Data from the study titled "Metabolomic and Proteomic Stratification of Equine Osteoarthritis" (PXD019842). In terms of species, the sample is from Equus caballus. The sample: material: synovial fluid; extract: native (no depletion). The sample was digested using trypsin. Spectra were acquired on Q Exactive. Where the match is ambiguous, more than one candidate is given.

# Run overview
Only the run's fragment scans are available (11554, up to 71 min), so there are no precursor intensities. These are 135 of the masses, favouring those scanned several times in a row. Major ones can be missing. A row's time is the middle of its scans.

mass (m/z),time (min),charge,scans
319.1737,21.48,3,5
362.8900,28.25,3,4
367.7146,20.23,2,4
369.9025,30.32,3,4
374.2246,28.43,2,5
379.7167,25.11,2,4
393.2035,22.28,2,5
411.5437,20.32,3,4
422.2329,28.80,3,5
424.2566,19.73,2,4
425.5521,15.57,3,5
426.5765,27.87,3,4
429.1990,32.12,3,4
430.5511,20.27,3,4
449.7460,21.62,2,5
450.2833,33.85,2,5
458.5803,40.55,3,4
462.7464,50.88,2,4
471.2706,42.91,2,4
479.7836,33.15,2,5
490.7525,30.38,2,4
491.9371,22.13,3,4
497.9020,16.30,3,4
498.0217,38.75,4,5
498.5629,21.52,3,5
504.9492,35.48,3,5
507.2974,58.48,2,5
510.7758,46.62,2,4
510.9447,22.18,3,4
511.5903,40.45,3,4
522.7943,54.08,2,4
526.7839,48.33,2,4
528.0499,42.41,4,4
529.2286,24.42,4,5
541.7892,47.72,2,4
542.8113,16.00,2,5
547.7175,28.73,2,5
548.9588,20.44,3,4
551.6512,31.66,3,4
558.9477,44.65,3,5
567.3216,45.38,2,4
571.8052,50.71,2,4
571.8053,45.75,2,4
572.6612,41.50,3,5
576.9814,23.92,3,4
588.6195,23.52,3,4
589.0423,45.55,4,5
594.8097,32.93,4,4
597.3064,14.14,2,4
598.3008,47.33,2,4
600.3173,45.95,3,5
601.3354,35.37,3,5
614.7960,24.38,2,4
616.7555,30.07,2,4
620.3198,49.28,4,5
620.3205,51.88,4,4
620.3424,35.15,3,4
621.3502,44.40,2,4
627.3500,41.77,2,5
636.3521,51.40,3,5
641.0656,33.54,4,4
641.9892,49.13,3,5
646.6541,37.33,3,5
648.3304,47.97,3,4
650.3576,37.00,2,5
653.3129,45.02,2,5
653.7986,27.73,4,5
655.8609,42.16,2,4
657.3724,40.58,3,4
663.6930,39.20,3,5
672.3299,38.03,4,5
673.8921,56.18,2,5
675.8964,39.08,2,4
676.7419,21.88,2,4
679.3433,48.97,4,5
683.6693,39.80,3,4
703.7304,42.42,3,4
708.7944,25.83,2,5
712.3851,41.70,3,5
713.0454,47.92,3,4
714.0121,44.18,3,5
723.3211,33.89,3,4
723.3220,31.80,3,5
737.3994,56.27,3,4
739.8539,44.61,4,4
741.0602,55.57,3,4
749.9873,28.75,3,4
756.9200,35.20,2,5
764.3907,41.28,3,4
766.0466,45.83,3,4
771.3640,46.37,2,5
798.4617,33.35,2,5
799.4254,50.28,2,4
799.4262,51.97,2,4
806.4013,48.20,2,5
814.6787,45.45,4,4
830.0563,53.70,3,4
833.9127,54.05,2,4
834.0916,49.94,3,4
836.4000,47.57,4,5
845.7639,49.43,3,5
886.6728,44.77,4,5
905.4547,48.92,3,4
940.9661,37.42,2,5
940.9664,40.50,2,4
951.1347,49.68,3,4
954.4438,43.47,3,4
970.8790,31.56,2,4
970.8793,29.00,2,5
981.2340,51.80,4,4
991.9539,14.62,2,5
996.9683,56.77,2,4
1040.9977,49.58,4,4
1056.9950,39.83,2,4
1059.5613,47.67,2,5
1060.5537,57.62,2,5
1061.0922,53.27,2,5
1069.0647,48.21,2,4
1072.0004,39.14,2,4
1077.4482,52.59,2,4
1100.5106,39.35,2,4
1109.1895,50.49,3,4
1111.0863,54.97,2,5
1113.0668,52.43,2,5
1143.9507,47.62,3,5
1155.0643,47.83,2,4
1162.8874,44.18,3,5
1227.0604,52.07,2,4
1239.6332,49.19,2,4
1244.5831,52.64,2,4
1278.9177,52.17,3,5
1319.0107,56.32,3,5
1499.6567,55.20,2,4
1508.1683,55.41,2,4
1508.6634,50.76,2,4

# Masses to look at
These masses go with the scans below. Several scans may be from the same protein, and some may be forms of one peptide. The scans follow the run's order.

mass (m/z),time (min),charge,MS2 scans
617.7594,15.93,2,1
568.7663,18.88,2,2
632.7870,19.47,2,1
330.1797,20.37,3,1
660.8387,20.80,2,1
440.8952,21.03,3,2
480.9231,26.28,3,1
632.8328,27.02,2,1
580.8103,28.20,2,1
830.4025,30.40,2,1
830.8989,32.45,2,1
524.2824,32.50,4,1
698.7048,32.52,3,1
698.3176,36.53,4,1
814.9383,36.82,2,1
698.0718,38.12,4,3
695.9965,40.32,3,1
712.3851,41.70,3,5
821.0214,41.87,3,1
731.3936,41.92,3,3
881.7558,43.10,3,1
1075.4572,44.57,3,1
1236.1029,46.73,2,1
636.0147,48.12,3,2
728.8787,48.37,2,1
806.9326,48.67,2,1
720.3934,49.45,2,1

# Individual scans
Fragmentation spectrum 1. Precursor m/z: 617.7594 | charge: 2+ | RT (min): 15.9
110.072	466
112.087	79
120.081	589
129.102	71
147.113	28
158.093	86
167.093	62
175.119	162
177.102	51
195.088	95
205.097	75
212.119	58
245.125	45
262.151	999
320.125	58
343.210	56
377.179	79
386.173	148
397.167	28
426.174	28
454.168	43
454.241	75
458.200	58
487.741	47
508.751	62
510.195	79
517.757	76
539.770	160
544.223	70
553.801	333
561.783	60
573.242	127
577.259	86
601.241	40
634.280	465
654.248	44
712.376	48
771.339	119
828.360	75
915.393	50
Potential peptides: {"FGDSGHGAEDSR": "firm, 99%"}
From: a variant or close relative of Serum amyloid A protein (SAA1, P19857)
Assigned peaks: 110.072 (immonium H); 112.087 (immonium R-17); 120.081 (immonium F); 158.093 (y1-17); 167.093 (GH-28 internal); 175.119 (y1); 177.102 (a2); 195.088 (GH internal); 205.097 (b2); 245.125 (y2-17); 262.151 (y2); 320.125 (b3); 377.179 (y3); 386.173 (y7^2); 458.200 (y9^2); 544.223 (y11^2); 573.242 (a6); 577.259 (y5); 601.241 (b6); 634.280 (y6); 771.339 (y7); 828.360 (y8); 915.393 (y9)

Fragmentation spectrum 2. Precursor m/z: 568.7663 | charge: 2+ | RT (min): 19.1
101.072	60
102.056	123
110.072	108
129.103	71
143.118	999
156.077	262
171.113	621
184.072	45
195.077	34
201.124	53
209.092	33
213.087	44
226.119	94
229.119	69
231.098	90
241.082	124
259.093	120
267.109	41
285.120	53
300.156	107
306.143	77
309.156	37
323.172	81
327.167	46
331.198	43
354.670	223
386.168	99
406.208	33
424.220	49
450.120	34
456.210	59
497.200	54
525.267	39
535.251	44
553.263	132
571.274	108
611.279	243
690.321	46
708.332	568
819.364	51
Potential peptides: {"AVEEPPQTEH": "firm, 99%"}
From: Carboxylic ester hydrolase (LOC100050685, A0A9L0SFT5)
Assigned peaks: 101.072 (immonium Q); 102.056 (immonium E); 110.072 (immonium H); 143.118 (a2); 156.077 (y1); 171.113 (b2); 201.124 (VE-28 internal); 213.087 (TE-18 internal); 226.119 (PQ internal); 229.119 (VE internal); 231.098 (TE internal); 241.082 (EE-18 internal); 259.093 (EE internal); 267.109 (y2-18); 285.120 (y2); 300.156 (b3); 306.143 (y5^2); 309.156 (PQT-18 internal); 323.172 (PPQ internal); 327.167 (PQT internal); 354.670 (y6^2); 386.168 (y3); 424.220 (PPQT internal); 456.210 (PQTE internal); 497.200 (y4-17); 553.263 (PPQTE internal); 611.279 (y5); 690.321 (y6-18); 708.332 (y6); 819.364 (y7-18)

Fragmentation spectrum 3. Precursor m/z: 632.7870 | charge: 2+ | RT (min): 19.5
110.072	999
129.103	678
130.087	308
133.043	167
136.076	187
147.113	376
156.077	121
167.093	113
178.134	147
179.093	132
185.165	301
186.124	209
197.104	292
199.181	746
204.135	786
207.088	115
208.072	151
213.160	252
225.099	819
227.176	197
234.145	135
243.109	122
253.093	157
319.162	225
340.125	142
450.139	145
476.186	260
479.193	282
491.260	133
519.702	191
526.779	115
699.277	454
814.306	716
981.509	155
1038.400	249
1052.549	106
Potential peptides: {"LISHN[Deamidated]GYC[Carbamidomethyl]DGK": "firm, 99%"}
From: Retinol-binding protein 4 (RBP4, Q28369)
Assigned peaks: 110.072 (immonium H); 129.103 (y1-18); 130.087 (y1-17); 133.043 (immonium C(cam)); 136.076 (immonium Y); 147.113 (y1); 186.124 (y2-18); 197.104 (SH-28 internal); 199.181 (a2); 204.135 (y2); 207.088 (SH-18 internal); 225.099 (SH internal); 227.176 (b2); 253.093 (HN[Deamidated] internal); 319.162 (y3); 340.125 (SHN[Deamidated] internal); 476.186 (y8^2); 479.193 (y4); 519.702 (y9^2); 699.277 (y6); 814.306 (y7); 1038.400 (y9)

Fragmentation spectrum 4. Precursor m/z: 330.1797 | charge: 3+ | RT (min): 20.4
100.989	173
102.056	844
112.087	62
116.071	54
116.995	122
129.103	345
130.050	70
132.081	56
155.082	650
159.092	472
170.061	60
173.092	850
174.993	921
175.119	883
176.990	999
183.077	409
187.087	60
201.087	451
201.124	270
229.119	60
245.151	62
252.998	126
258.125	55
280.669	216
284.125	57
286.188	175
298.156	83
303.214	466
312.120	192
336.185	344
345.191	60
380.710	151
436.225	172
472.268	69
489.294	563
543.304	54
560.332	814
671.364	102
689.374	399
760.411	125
Potential peptides: {"VEAEAWKR": "firm, 99%"}
From: Ig-like domain-containing protein (H9GZV1)
Assigned peaks: 102.056 (immonium E); 112.087 (immonium R-17); 159.092 (immonium W); 173.092 (EA-28 internal); 175.119 (y1); 183.077 (EA-18 internal); 201.087 (EA internal); 201.124 (a2); 229.119 (b2); 245.151 (y3^2); 258.125 (AW internal); 280.669 (y4^2); 286.188 (y2-17); 303.214 (y2); 336.185 (y5-18^2); 345.191 (y5^2); 380.710 (y6^2); 436.225 (y7-18^2); 472.268 (y3-17); 489.294 (y3); 543.304 (y4-17); 560.332 (y4); 671.364 (y5-18); 689.374 (y5); 760.411 (y6)

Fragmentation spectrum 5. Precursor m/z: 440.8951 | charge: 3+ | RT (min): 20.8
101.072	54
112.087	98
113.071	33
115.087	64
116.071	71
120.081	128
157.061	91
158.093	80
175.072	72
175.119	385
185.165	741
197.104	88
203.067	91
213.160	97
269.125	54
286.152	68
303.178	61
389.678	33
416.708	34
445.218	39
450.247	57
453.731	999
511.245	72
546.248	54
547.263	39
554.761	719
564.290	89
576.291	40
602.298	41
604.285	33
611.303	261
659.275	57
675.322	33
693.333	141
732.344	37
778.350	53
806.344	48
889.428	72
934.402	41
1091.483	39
Potential peptides: {"VISDGRENFQR": "firm, 99%"}
From: a variant or close relative of Serum amyloid A protein (SAA1, P19857)
Assigned peaks: 101.072 (immonium Q); 112.087 (immonium R-17); 120.081 (immonium F); 158.093 (y1-17); 175.072 (SD-28 internal); 175.119 (y1); 185.165 (a2); 203.067 (SD internal); 213.160 (b2); 286.152 (y2-17); 303.178 (y2); 416.708 (y6-17^2); 445.218 (y7-17^2); 450.247 (y3); 453.731 (y7^2); 511.245 (y8^2); 546.248 (y9-17^2); 547.263 (y4-17); 554.761 (y9^2); 564.290 (y4); 602.298 (y10-18^2); 611.303 (y10^2); 675.322 (y5-18); 693.333 (y5); 889.428 (y7-17); 1091.483 (y9-17)

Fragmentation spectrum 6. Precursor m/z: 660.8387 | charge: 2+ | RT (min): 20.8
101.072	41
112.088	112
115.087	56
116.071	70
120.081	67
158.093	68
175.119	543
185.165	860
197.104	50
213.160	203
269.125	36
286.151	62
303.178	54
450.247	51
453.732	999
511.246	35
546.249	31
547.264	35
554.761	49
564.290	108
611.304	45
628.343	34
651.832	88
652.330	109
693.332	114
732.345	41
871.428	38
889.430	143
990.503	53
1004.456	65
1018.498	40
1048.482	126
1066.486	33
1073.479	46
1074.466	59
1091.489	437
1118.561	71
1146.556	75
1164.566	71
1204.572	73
The same neutral mass as scan 5, at another charge and at about the same time. Recurring here: scan 5's y2, y3, y4, y5, y7^2, y8^2, y9^2 and y10^2.
Potential peptides: {"VISDGRENFQR": "firm, 99%"}
From: a variant or close relative of Serum amyloid A protein (SAA1, P19857)
Assigned peaks: 101.072 (immonium Q); 112.088 (immonium R-17); 120.081 (immonium F); 158.093 (y1-17); 175.119 (y1); 185.165 (a2); 213.160 (b2); 286.151 (y2-17); 303.178 (y2); 450.247 (y3); 453.732 (y7^2); 511.246 (y8^2); 546.249 (y9-17^2); 547.264 (y4-17); 554.761 (y9^2); 564.290 (y4); 611.304 (y10^2); 628.343 (b6); 651.832 (parent-18^2); 652.330 (parent-17^2); 693.332 (y5); 871.428 (b8); 889.430 (y7-17); 990.503 (a9); 1004.456 (y8-17); 1018.498 (b9); 1091.489 (y9-17); 1118.561 (a10); 1146.556 (b10); 1204.572 (y10-17)

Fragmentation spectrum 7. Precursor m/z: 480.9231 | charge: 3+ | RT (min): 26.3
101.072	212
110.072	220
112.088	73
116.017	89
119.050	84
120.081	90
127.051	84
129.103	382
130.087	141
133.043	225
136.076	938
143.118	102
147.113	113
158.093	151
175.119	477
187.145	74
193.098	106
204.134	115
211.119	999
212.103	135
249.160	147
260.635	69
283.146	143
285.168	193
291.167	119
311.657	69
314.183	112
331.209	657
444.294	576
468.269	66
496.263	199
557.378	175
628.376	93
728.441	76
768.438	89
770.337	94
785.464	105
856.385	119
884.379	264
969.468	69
Potential peptides: {"[Carbamidomethyl]-ARPNC[Carbamidomethyl]GGNLLGVR": "fair, 70%", "another sequence or form": "speculative, 30%"}
From: Aggrecan core protein (ACAN, F7C3C6), if the peptide is right
Assigned peaks: 101.072 (a1); 112.088 (immonium R-17); 133.043 (immonium C(cam)); 158.093 (y1-17); 175.119 (y1); 212.103 (PN internal); 285.168 (b2); 314.183 (y3-17); 331.209 (y3); 444.294 (y4); 468.269 (a4); 496.263 (b4); 557.378 (y5); 728.441 (y7); 768.438 (y8-17); 770.337 (b7); 785.464 (y8); 856.385 (a8); 884.379 (b8)

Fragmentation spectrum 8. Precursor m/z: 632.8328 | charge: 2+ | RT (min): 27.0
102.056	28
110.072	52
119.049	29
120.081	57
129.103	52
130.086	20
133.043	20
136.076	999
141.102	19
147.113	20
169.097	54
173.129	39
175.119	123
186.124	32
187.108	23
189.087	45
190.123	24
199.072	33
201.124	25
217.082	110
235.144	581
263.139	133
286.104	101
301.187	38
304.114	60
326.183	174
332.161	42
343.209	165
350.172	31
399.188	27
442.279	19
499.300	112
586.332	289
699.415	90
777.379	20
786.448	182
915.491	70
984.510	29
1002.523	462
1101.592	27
Potential peptides: {"YVSESISGVPAR": "firm, 99%"}
From: Ig-like domain-containing protein (F6ZK72)
Assigned peaks: 102.056 (immonium E); 136.076 (immonium Y); 141.102 (PA-28 internal); 169.097 (PA internal); 173.129 (SI-28 internal); 175.119 (y1); 187.108 (VS internal); 189.087 (SE-28 internal); 199.072 (SE-18 internal); 201.124 (SI internal); 217.082 (SE internal); 235.144 (a2); 263.139 (b2); 286.104 (SES-18 internal); 304.114 (SES internal); 326.183 (y3-17); 332.161 (b3-18); 343.209 (y3); 350.172 (b3); 442.279 (y4); 499.300 (y5); 586.332 (y6); 699.415 (y7); 786.448 (y8); 915.491 (y9); 984.510 (y10-18); 1002.523 (y10); 1101.592 (y11)

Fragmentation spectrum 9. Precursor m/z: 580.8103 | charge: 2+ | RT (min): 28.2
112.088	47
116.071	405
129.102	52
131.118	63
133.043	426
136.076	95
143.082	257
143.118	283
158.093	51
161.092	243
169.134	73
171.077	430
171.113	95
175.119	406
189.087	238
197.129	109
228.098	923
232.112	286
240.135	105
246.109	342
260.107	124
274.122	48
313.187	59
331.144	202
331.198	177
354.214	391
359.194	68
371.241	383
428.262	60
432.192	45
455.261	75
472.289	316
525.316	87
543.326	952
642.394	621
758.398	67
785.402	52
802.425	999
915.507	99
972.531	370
Potential peptides: {"STGLC[Carbamidomethyl]VATPVR": "firm, 99%"}
From: C4a anaphylatoxin (LOC100059239, A0A9L0R7H5)
Assigned peaks: 112.088 (immonium R-17); 133.043 (immonium C(cam)); 143.118 (GL-28 internal); 158.093 (y1-17); 161.092 (a2); 169.134 (PV-28 internal); 171.077 (b2-18); 171.113 (GL internal); 175.119 (y1); 189.087 (b2); 197.129 (PV internal); 228.098 (b3-18); 232.112 (C[Carbamidomethyl]V-28 internal); 246.109 (b3); 260.107 (C[Carbamidomethyl]V internal); 274.122 (LC[Carbamidomethyl] internal); 313.187 (y6-17^2); 331.144 (GLC[Carbamidomethyl] internal); 331.198 (a4); 354.214 (y3-17); 359.194 (b4); 371.241 (y3); 432.192 (TGLC[Carbamidomethyl] internal); 455.261 (y4-17); 472.289 (y4); 525.316 (y5-18); 543.326 (y5); 642.394 (y6); 785.402 (y7-17); 802.425 (y7); 915.507 (y8); 972.531 (y9)

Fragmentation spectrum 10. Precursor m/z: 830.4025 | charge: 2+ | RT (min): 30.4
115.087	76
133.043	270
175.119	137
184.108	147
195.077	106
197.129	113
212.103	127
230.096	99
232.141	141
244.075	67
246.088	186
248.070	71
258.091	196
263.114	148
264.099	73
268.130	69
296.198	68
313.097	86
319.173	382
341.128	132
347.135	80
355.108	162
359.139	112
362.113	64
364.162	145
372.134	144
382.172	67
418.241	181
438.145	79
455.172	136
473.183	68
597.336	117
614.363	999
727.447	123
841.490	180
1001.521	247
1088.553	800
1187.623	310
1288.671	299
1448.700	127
Potential peptides: {"NPC[Carbamidomethyl]TVSC[Carbamidomethyl]NIPVVSGR": "firm, 99%"}
From: Fibrinogen beta chain (FGB, F6PH38)
Assigned peaks: 133.043 (immonium C(cam)); 175.119 (y1); 184.108 (a2); 195.077 (b2-17); 197.129 (PV internal); 212.103 (b2); 230.096 (PC[Carbamidomethyl]-28 internal); 232.141 (y2); 248.070 (SC[Carbamidomethyl] internal); 258.091 (PC[Carbamidomethyl] internal); 296.198 (PVV internal); 319.173 (y3); 341.128 (PC[Carbamidomethyl]T-18 internal); 355.108 (b3-17); 359.139 (PC[Carbamidomethyl]T internal); 362.113 (SC[Carbamidomethyl]N internal); 372.134 (b3); 418.241 (y4); 455.172 (b4-18); 473.183 (b4); 597.336 (y6-17); 614.363 (y6); 727.447 (y7); 841.490 (y8); 1001.521 (y9); 1088.553 (y10); 1187.623 (y11); 1288.671 (y12); 1448.700 (y13)

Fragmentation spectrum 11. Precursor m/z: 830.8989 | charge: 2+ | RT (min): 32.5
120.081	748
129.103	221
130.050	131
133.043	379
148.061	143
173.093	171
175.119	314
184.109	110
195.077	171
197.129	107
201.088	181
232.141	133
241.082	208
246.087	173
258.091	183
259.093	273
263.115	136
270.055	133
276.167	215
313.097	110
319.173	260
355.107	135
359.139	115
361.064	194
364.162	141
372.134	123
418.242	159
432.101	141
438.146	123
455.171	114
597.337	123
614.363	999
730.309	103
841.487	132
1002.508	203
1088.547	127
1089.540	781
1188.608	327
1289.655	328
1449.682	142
Against scan 10, the neutral mass is about 0.99 Da heavier. Shared peaks include scan 10's b3, y1, y2, y3, y4 and y6. Shifted by that mass: scan 10's y9 to 1002.508, y10 to 1089.540, y11 to 1188.608, y12 to 1289.655, y13 to 1449.682.
Potential peptides: {"NPC[Carbamidomethyl]TVSC[Carbamidomethyl]N[Deamidated]IPVVSGR": "good, 95%"}
From: Fibrinogen beta chain (FGB, F6PH38)
Assigned peaks: 133.043 (immonium C(cam)); 175.119 (y1); 184.109 (a2); 195.077 (b2-17); 197.129 (PV internal); 232.141 (y2); 258.091 (PC[Carbamidomethyl] internal); 319.173 (y3); 355.107 (b3-17); 359.139 (PC[Carbamidomethyl]T internal); 372.134 (b3); 418.242 (y4); 455.171 (b4-18); 597.337 (y6-17); 614.363 (y6); 1002.508 (y9); 1089.540 (y10); 1188.608 (y11); 1289.655 (y12); 1449.682 (y13)

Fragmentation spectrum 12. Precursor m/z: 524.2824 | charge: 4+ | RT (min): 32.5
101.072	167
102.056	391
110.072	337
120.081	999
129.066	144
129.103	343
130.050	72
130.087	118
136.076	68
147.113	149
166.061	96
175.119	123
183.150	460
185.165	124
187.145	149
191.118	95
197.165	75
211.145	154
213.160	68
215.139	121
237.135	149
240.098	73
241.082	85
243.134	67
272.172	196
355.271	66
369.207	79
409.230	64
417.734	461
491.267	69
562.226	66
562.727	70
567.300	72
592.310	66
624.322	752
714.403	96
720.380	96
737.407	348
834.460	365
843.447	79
Potential peptides: {"KLLETEEQAAFPLGGTHPR": "firm, 99%"}
From: Amine oxidase (G6PC1, F7DLT3)
Assigned peaks: 101.072 (immonium Q); 102.056 (immonium E); 110.072 (immonium H); 120.081 (immonium F); 175.119 (y1); 183.150 (PL-28 internal); 211.145 (PL internal); 215.139 (LE-28 internal); 243.134 (LE internal); 272.172 (y2); 355.271 (b3); 369.207 (y7^2); 409.230 (y3); 417.734 (y8^2); 491.267 (y9^2); 567.300 (y5); 624.322 (y6); 714.403 (b6); 720.380 (y7-17); 737.407 (y7); 834.460 (y8); 843.447 (b7)

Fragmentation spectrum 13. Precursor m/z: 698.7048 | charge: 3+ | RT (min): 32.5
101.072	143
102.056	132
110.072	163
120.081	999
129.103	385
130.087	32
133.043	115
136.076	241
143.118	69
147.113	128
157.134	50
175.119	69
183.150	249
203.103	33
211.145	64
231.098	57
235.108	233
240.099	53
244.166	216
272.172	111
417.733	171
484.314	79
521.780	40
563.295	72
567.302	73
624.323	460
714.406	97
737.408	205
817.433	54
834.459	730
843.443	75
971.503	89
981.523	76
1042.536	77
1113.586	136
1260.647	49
Same neutral mass as scan 12, in a different charge state and at about the same time. The peaks in common include scan 12's b7, y1, y2, y5, y6, y7, y8 and y8^2.
Potential peptides: {"KLLETEEQAAFPLGGTHPR": "firm, 99%"}
From: Amine oxidase (G6PC1, F7DLT3)
Assigned peaks: 101.072 (immonium Q); 102.056 (immonium E); 110.072 (immonium H); 120.081 (immonium F); 175.119 (y1); 183.150 (PL-28 internal); 203.103 (ET-28 internal); 211.145 (PL internal); 231.098 (ET internal); 272.172 (y2); 417.733 (y8^2); 484.314 (b4); 521.780 (b9^2); 563.295 (PLGGTH internal); 567.302 (y5); 624.323 (y6); 714.406 (b6); 737.408 (y7); 817.433 (y8-17); 834.459 (y8); 843.443 (b7); 971.503 (b8); 981.523 (y9); 1042.536 (b9); 1113.586 (b10); 1260.647 (b11)

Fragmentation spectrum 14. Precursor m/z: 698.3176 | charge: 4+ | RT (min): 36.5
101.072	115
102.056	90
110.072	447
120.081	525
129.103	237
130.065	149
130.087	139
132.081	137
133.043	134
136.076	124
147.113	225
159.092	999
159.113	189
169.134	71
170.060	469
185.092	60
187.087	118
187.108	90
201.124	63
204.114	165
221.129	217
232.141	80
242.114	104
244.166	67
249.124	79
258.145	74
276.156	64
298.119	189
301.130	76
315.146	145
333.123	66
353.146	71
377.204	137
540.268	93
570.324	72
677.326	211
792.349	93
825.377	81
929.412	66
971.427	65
Potential peptides: {"WQQGTTFTC[Carbamidomethyl]AVMHEALHN[Deamidated]HYTEK": "good, 90%"}
From: Immunoglobulin heavy constant mu (IGHM, A0A5F5PLA4)
Assigned peaks: 101.072 (immonium Q); 102.056 (immonium E); 110.072 (immonium H); 120.081 (immonium F); 129.103 (y1-18); 130.087 (y1-17); 133.043 (immonium C(cam)); 136.076 (immonium Y); 147.113 (y1); 159.092 (immonium W); 221.129 (TF-28 internal); 249.124 (TF internal); 258.145 (y2-18); 276.156 (y2); 298.119 (b2-17); 301.130 (HY internal); 315.146 (b2); 333.123 (TC[Carbamidomethyl]A internal); 377.204 (y3); 540.268 (y4); 677.326 (y5); 792.349 (y6); 929.412 (y7); 971.427 (y16^2)

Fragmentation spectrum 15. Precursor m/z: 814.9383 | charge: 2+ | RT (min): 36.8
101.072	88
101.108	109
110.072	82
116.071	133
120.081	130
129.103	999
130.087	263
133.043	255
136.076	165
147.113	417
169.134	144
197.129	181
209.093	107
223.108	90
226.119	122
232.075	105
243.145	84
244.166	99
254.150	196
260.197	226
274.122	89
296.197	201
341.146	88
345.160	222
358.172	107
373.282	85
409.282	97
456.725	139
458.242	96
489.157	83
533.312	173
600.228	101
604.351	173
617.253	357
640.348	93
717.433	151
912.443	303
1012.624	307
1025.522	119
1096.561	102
Potential peptides: {"KNDSGDPVVIAC[Carbamidomethyl]LIK": "firm, 99%"}
From: Ig-like domain-containing protein (H9GZV1)
Assigned peaks: 101.108 (a1); 129.103 (y1-18); 130.087 (y1-17); 133.043 (immonium C(cam)); 147.113 (y1); 169.134 (PV-28 internal); 197.129 (PV internal); 226.119 (b2-17); 232.075 (AC[Carbamidomethyl] internal); 243.145 (b2); 260.197 (y2); 274.122 (C[Carbamidomethyl]L internal); 296.197 (PVV internal); 341.146 (b3-17); 345.160 (IAC[Carbamidomethyl] internal); 358.172 (b3); 373.282 (y3); 409.282 (PVVI internal); 456.725 (b9^2); 458.242 (IAC[Carbamidomethyl]L internal); 533.312 (y4); 600.228 (b6-17); 604.351 (y5); 617.253 (b6); 640.348 (PVVIAC[Carbamidomethyl] internal); 717.433 (y6); 912.443 (b9); 1012.624 (y9); 1025.522 (b10); 1096.561 (b11)

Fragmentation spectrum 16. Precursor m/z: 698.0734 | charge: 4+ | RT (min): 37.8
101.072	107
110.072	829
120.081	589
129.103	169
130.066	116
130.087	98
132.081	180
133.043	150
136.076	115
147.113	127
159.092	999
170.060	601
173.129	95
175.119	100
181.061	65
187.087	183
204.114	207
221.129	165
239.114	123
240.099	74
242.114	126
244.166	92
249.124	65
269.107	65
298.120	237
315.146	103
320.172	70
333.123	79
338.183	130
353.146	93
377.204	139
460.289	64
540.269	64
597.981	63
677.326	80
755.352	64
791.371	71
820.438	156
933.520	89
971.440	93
Against scan 14, this peptide measures about 0.98 Da lighter. Shared peaks include that scan's b2, y1, y3, y4 and y5. Moved by the same mass: scan 14's y6 to 791.371.
Potential peptides: {"WQQGTTFTC[Carbamidomethyl]AVMHEALHNHYTEK": "good, 90%"}
From: Immunoglobulin heavy constant mu (IGHM, A0A5F5PLA4)
Assigned peaks: 101.072 (immonium Q); 110.072 (immonium H); 120.081 (immonium F); 129.103 (y1-18); 130.087 (y1-17); 133.043 (immonium C(cam)); 136.076 (immonium Y); 147.113 (y1); 159.092 (immonium W); 221.129 (TF-28 internal); 249.124 (TF internal); 269.107 (MH internal); 298.120 (b2-17); 315.146 (b2); 333.123 (TC[Carbamidomethyl]A internal); 377.204 (y3); 540.269 (y4); 677.326 (y5); 755.352 (y12^2); 791.371 (y6)

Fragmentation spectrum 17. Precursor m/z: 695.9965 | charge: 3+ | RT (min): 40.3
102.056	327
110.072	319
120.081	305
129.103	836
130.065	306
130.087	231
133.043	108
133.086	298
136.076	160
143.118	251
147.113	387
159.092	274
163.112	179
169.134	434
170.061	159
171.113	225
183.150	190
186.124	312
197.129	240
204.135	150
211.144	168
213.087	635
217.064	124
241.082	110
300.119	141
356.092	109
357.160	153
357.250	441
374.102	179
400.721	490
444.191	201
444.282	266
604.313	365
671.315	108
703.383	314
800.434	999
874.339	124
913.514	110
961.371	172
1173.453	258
Potential peptides: {"C[Pyro-carbamidomethyl]TEEGKWSPDLPVC[Carbamidomethyl]SPIK": "fair, 70%", "another sequence or form": "speculative, 30%"}
From: Beta-2-glycoprotein 1 (APOH, F6Z041), if the peptide is right
Assigned peaks: 102.056 (immonium E); 129.103 (y1-18); 130.087 (y1-17); 133.043 (immonium C(cam)); 147.113 (y1); 159.092 (immonium W); 169.134 (PV-28 internal); 183.150 (LP-28 internal); 186.124 (GK internal); 197.129 (PV internal); 211.144 (LP internal); 213.087 (PD internal); 217.064 (a2); 300.119 (SPD internal); 356.092 (b3-18); 357.160 (PVC[Carbamidomethyl] internal); 357.250 (y3); 374.102 (b3); 400.721 (y7^2); 444.191 (PVC[Carbamidomethyl]S internal); 444.282 (y4); 604.313 (y5); 703.383 (y6); 800.434 (y7); 874.339 (b7); 913.514 (y8); 961.371 (b8); 1173.453 (b10)

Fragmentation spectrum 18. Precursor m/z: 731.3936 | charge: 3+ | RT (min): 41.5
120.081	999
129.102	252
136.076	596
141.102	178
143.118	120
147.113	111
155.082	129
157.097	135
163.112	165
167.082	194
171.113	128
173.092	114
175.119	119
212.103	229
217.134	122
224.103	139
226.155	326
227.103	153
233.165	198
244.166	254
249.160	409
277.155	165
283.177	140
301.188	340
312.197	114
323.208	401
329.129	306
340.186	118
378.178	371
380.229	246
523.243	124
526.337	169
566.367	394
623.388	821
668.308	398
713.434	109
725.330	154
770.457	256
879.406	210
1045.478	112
Potential peptides: {"C[Carbamidomethyl]PAPELPGGPSVFIFPPK[Carbamidomethyl]PK": "speculative, 35%", "another sequence or form": "fair, 65%"}
From: Immunoglobulin heavy constant mu (IGHM, H9GZQ9), if the peptide is right
Assigned peaks: 120.081 (immonium F); 129.102 (y1-18); 147.113 (y1); 212.103 (PGG internal); 226.155 (y2-18); 244.166 (y2); 312.197 (y5^2); 329.129 (b3); 340.186 (PEL internal); 380.229 (PPK[Carbamidomethyl] internal); 526.337 (y4); 623.388 (y5); 668.308 (b6); 770.457 (y6); 879.406 (b9); 1045.478 (b11-18)

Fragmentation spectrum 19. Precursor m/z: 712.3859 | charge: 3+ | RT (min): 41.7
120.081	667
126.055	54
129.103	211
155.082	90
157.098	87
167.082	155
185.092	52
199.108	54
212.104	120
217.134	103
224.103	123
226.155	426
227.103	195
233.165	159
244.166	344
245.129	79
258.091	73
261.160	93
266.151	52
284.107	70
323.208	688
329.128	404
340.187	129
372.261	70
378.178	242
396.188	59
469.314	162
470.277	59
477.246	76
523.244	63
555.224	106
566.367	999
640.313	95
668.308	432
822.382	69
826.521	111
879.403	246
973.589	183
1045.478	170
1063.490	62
Potential peptides: {"C[Carbamidomethyl]PAPELPGGPSVFIFPPKPK": "firm, 98%"}
From: Immunoglobulin heavy constant mu (IGHM, H9GZQ9)
Assigned peaks: 120.081 (immonium F); 129.103 (y1-18); 155.082 (PG internal); 157.098 (PS-28 internal); 167.082 (PS-18 internal); 185.092 (PS internal); 199.108 (PE-28 internal); 212.104 (PGG internal); 217.134 (FP-28 internal); 226.155 (y2-18); 227.103 (PE internal); 233.165 (FI-28 internal); 244.166 (y2); 245.129 (FP internal); 258.091 (b2); 261.160 (FI internal); 266.151 (PAP internal); 323.208 (PPK internal); 329.128 (b3); 340.187 (PEL internal); 372.261 (y3); 396.188 (PGGPS internal); 469.314 (y4); 470.277 (FPPK internal); 555.224 (b5); 566.367 (y5); 640.313 (a6); 668.308 (b6); 822.382 (b8); 826.521 (y7); 879.403 (b9); 973.589 (y8); 1045.478 (b11-18); 1063.490 (b11)

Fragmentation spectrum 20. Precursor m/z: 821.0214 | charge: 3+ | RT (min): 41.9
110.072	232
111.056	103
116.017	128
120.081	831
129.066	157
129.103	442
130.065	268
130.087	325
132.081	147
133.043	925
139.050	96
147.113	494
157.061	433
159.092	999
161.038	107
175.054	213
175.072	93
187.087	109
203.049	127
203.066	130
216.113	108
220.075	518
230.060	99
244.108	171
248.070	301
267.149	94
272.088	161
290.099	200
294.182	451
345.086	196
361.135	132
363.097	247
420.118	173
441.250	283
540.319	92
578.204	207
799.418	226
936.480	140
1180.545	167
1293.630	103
Potential peptides: {"C[Carbamidomethyl]SDGWSSDATTLDEHGAMVFFK": "firm, 99%"}
From: Hemopexin (HPX, F6X1I8)
Assigned peaks: 110.072 (immonium H); 120.081 (immonium F); 129.066 (GA internal); 129.103 (y1-18); 130.087 (y1-17); 133.043 (a1); 147.113 (y1); 157.061 (SS-18 internal); 159.092 (immonium W); 175.072 (SS internal); 203.066 (SD internal); 216.113 (GW-28 internal); 220.075 (a2); 230.060 (b2-18); 244.108 (GW internal); 248.070 (b2); 272.088 (SSD-18 internal); 290.099 (SSD internal); 294.182 (y2); 345.086 (b3-18); 361.135 (SSDA internal); 363.097 (b3); 420.118 (b4); 441.250 (y3); 540.319 (y4); 799.418 (y7); 936.480 (y8); 1180.545 (y10); 1293.630 (y11)

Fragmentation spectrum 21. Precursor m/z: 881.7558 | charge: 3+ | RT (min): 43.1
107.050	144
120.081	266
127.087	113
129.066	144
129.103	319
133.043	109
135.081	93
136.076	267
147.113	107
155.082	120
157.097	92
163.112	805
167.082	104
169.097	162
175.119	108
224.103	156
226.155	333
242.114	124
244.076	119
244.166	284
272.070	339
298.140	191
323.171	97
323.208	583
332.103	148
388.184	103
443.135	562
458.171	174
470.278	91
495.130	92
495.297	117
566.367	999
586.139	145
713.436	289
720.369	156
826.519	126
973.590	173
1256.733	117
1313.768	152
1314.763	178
Potential peptides: {"EC[Carbamidomethyl]N[Ammonia-loss]GC[Carbamidomethyl]PAEC[Carbamidomethyl]LGVGPSVFIFPPKPK": "speculative, 35%", "another sequence or form": "fair, 65%"}
From: Immunoglobulin heavy constant mu (IGHM, A0A5F5PLA4), if the peptide is right
Assigned peaks: 120.081 (immonium F); 129.103 (y1-18); 133.043 (immonium C(cam)); 147.113 (y1); 224.103 (GPS-18 internal); 226.155 (y2-18); 242.114 (GPS internal); 244.166 (y2); 272.070 (b2-18); 298.140 (PAE internal); 323.208 (PPK internal); 458.171 (C[Carbamidomethyl]PAE internal); 470.278 (FPPK internal); 566.367 (y5); 586.139 (b5-18); 713.436 (y6); 826.519 (y7); 973.590 (y8); 1256.733 (y11); 1313.768 (y12); 1314.763 (y12 M+1)

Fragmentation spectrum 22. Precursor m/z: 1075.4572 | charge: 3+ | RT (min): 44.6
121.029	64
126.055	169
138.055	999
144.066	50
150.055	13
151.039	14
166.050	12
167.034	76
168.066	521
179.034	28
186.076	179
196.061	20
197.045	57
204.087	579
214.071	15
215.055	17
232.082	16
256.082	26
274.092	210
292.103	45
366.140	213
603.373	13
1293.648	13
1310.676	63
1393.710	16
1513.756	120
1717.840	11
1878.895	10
Potential peptides: not identified

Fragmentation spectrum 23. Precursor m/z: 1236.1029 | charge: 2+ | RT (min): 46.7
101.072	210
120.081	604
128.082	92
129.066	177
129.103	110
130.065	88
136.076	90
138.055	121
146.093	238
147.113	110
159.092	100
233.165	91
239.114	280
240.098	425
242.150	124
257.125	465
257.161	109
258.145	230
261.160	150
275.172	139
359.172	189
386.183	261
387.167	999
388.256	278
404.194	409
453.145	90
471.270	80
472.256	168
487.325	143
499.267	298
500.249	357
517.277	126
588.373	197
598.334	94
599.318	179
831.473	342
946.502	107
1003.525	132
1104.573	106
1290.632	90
Potential peptides: {"QQFLVYC[Carbamidomethyl]EIDATGN[Deamidated]GWTVLQK": "firm, 99%"}
From: Fibrinogen gamma chain (FGG, F6W2Y1)
Assigned peaks: 101.072 (a1); 120.081 (immonium F); 129.103 (y1-18); 136.076 (immonium Y); 147.113 (y1); 159.092 (immonium W); 233.165 (FL-28 internal); 239.114 (b2-18); 240.098 (b2-17); 242.150 (LQ internal); 257.125 (b2); 257.161 (y2-18); 258.145 (y2-17); 261.160 (FL internal); 275.172 (y2); 386.183 (b3-18); 387.167 (b3-17); 388.256 (y3); 404.194 (b3); 453.145 (YC[Carbamidomethyl]E internal); 487.325 (y4); 499.267 (b4-18); 500.249 (b4-17); 517.277 (b4); 588.373 (y5); 598.334 (b5-18); 599.318 (b5-17); 831.473 (y7); 946.502 (y8); 1003.525 (y9); 1104.573 (y10); 1290.632 (y12)

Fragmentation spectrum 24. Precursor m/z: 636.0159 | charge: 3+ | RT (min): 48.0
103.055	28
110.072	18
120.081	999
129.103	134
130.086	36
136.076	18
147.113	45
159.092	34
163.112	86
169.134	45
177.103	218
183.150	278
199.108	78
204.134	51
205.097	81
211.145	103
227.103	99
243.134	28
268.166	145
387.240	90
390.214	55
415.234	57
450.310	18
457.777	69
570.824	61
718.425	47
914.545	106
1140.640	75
Potential peptides: {"GFFPLGFPEPVKVTWGK": "good, 90%"}
From: Ig-like domain-containing protein (H9GZV1)
Assigned peaks: 120.081 (immonium F); 129.103 (y1-18); 130.086 (y1-17); 147.113 (y1); 159.092 (immonium W); 177.103 (a2); 183.150 (PL-28 internal); 199.108 (PE-28 internal); 204.134 (y2); 205.097 (b2); 211.145 (PL internal); 227.103 (PE internal); 268.166 (PLG internal); 390.214 (y3); 415.234 (FPLG internal); 457.777 (y8^2); 570.824 (y10^2); 718.425 (y6); 914.545 (y8); 1140.640 (y10)

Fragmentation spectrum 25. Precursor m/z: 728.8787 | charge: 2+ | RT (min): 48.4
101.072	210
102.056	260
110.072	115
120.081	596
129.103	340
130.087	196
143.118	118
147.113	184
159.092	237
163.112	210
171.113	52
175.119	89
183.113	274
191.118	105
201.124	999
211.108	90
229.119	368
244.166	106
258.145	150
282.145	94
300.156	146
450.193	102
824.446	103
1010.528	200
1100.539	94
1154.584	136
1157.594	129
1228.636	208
Potential peptides: {"EVAFWTELLAQK + a sodium ion in place of a proton (+21.982 Da) (site open)": "tentative, 40%", "another sequence or form": "tentative, 60%"}
From: Carboxylic ester hydrolase (LOC100050685, A0A9L0SFT5), if the peptide is right
Assigned peaks: 101.072 (immonium Q); 102.056 (a1); 120.081 (immonium F); 129.103 (y1-18); 130.087 (y1-17); 143.118 (VA-28 internal); 147.113 (y1); 159.092 (immonium W); 171.113 (VA internal); 201.124 (a2); 211.108 (b2-18); 229.119 (b2); 258.145 (y2-17); 282.145 (b3-18); 300.156 (b3); 824.446 (y7); 1010.528 (y8); 1157.594 (y9); 1228.636 (y10)

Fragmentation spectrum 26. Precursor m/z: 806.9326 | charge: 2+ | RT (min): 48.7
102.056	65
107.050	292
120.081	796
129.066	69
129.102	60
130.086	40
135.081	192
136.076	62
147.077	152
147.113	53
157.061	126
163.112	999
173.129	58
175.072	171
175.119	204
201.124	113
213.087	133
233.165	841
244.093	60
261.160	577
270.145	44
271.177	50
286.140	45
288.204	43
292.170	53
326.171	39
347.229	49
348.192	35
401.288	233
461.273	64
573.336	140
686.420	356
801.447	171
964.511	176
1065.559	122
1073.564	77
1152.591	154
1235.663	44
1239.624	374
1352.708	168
Potential peptides: {"LFLSSTYDLGDILR": "firm, 99%"}
From: Corticosteroid-binding globulin (SERPINA6, F7DRS2)
Assigned peaks: 120.081 (immonium F); 136.076 (immonium Y); 147.077 (SS-28 internal); 157.061 (SS-18 internal); 173.129 (LS-28 internal); 175.072 (SS internal); 175.119 (y1); 201.124 (LS internal); 233.165 (a2); 261.160 (b2); 271.177 (y2-17); 286.140 (DLG internal); 288.204 (y2); 348.192 (FLS internal); 401.288 (y3); 461.273 (b4); 573.336 (y5); 686.420 (y6); 801.447 (y7); 964.511 (y8); 1065.559 (y9); 1152.591 (y10); 1239.624 (y11); 1352.708 (y12)

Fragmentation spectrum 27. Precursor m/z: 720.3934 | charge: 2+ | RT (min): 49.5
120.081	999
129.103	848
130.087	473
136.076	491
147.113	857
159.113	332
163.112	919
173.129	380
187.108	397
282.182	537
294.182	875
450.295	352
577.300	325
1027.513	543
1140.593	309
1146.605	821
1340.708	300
Potential peptides: {"VSLLSDLLPADFK with a sodium ion in place of a proton (+21.982 Da) (unlocalised)": "good, 90%"}
From: Fibrinogen alpha chain (FGA, A0A3Q2HTG2)
Assigned peaks: 120.081 (immonium F); 129.103 (y1-18); 130.087 (y1-17); 147.113 (y1); 159.113 (a2); 187.108 (b2); 282.182 (b3-18); 294.182 (y2); 577.300 (y5); 1027.513 (y9); 1140.593 (y10); 1146.605 (b11); 1340.708 (y12)

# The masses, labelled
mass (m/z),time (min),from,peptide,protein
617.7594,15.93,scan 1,FGDSGHGAEDSR,a variant or close relative of SAA1
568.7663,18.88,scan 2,AVEEPPQTEH,Carboxylic ester hydrolase (A0A9L0SFT5)
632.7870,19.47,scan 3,LISHN[Deamidated]GYC[Carbamidomethyl]DGK,RBP4
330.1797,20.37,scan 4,VEAEAWKR,Ig-like domain-containing protein (H9GZV1)
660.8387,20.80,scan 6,VISDGRENFQR,a variant or close relative of SAA1
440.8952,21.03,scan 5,VISDGRENFQR,a variant or close relative of SAA1
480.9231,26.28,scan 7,[Carbamidomethyl]-ARPNC[Carbamidomethyl]GGNLLGVR (uncertain),"ACAN, if the peptide is right"
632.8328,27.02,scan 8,YVSESISGVPAR,Ig-like domain-containing protein (F6ZK72)
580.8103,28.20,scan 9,STGLC[Carbamidomethyl]VATPVR,C4a anaphylatoxin (A0A9L0R7H5)
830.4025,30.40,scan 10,NPC[Carbamidomethyl]TVSC[Carbamidomethyl]NIPVVSGR,FGB
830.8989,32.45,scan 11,NPC[Carbamidomethyl]TVSC[Carbamidomethyl]N[Deamidated]IPVVSGR,FGB
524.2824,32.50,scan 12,KLLETEEQAAFPLGGTHPR,G6PC1
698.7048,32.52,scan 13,KLLETEEQAAFPLGGTHPR,G6PC1
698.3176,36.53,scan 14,WQQGTTFTC[Carbamidomethyl]AVMHEALHN[Deamidated]HYTEK,IGHM
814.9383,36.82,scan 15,KNDSGDPVVIAC[Carbamidomethyl]LIK,Ig-like domain-containing protein (H9GZV1)
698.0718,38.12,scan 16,WQQGTTFTC[Carbamidomethyl]AVMHEALHNHYTEK,IGHM
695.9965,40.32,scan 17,C[Pyro-carbamidomethyl]TEEGKWSPDLPVC[Carbamidomethyl]SPIK (uncertain),"APOH, if the peptide is right"
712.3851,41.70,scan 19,C[Carbamidomethyl]PAPELPGGPSVFIFPPKPK,IGHM
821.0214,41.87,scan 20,C[Carbamidomethyl]SDGWSSDATTLDEHGAMVFFK,HPX
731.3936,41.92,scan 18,C[Carbamidomethyl]PAPELPGGPSVFIFPPK[Carbamidomethyl]PK (only a guess),"IGHM, if the peptide is right"
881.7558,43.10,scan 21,EC[Carbamidomethyl]N[Ammonia-loss]GC[Carbamidomethyl]PAEC[Carbamidomethyl]LGVGPSVFIFPPKPK (only a guess),"IGHM, if the peptide is right"
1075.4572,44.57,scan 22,not assigned,-
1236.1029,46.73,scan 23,QQFLVYC[Carbamidomethyl]EIDATGN[Deamidated]GWTVLQK,FGG
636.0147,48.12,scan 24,GFFPLGFPEPVKVTWGK,Ig-like domain-containing protein (H9GZV1)
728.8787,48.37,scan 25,EVAFWTELLAQK with a sodium ion in place of a proton (+21.982 Da) (unlocalised) (only a guess),"Carboxylic ester hydrolase (A0A9L0SFT5), if the peptide is right"
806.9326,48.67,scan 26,LFLSSTYDLGDILR,SERPINA6
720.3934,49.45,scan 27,"VSLLSDLLPADFK and a sodium ion in place of a proton (+21.982 Da), position not fixed by the fragments",FGA

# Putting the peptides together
- Scans 1, 5 and 6: 2 peptides of Serum amyloid A protein (SAA1, P19857) or of its close relatives.
- Scans 4, 15 and 24: 3 peptides of Ig-like domain-containing protein (H9GZV1). These scans cover residues 31-62 and 309-316 of its 362 residues.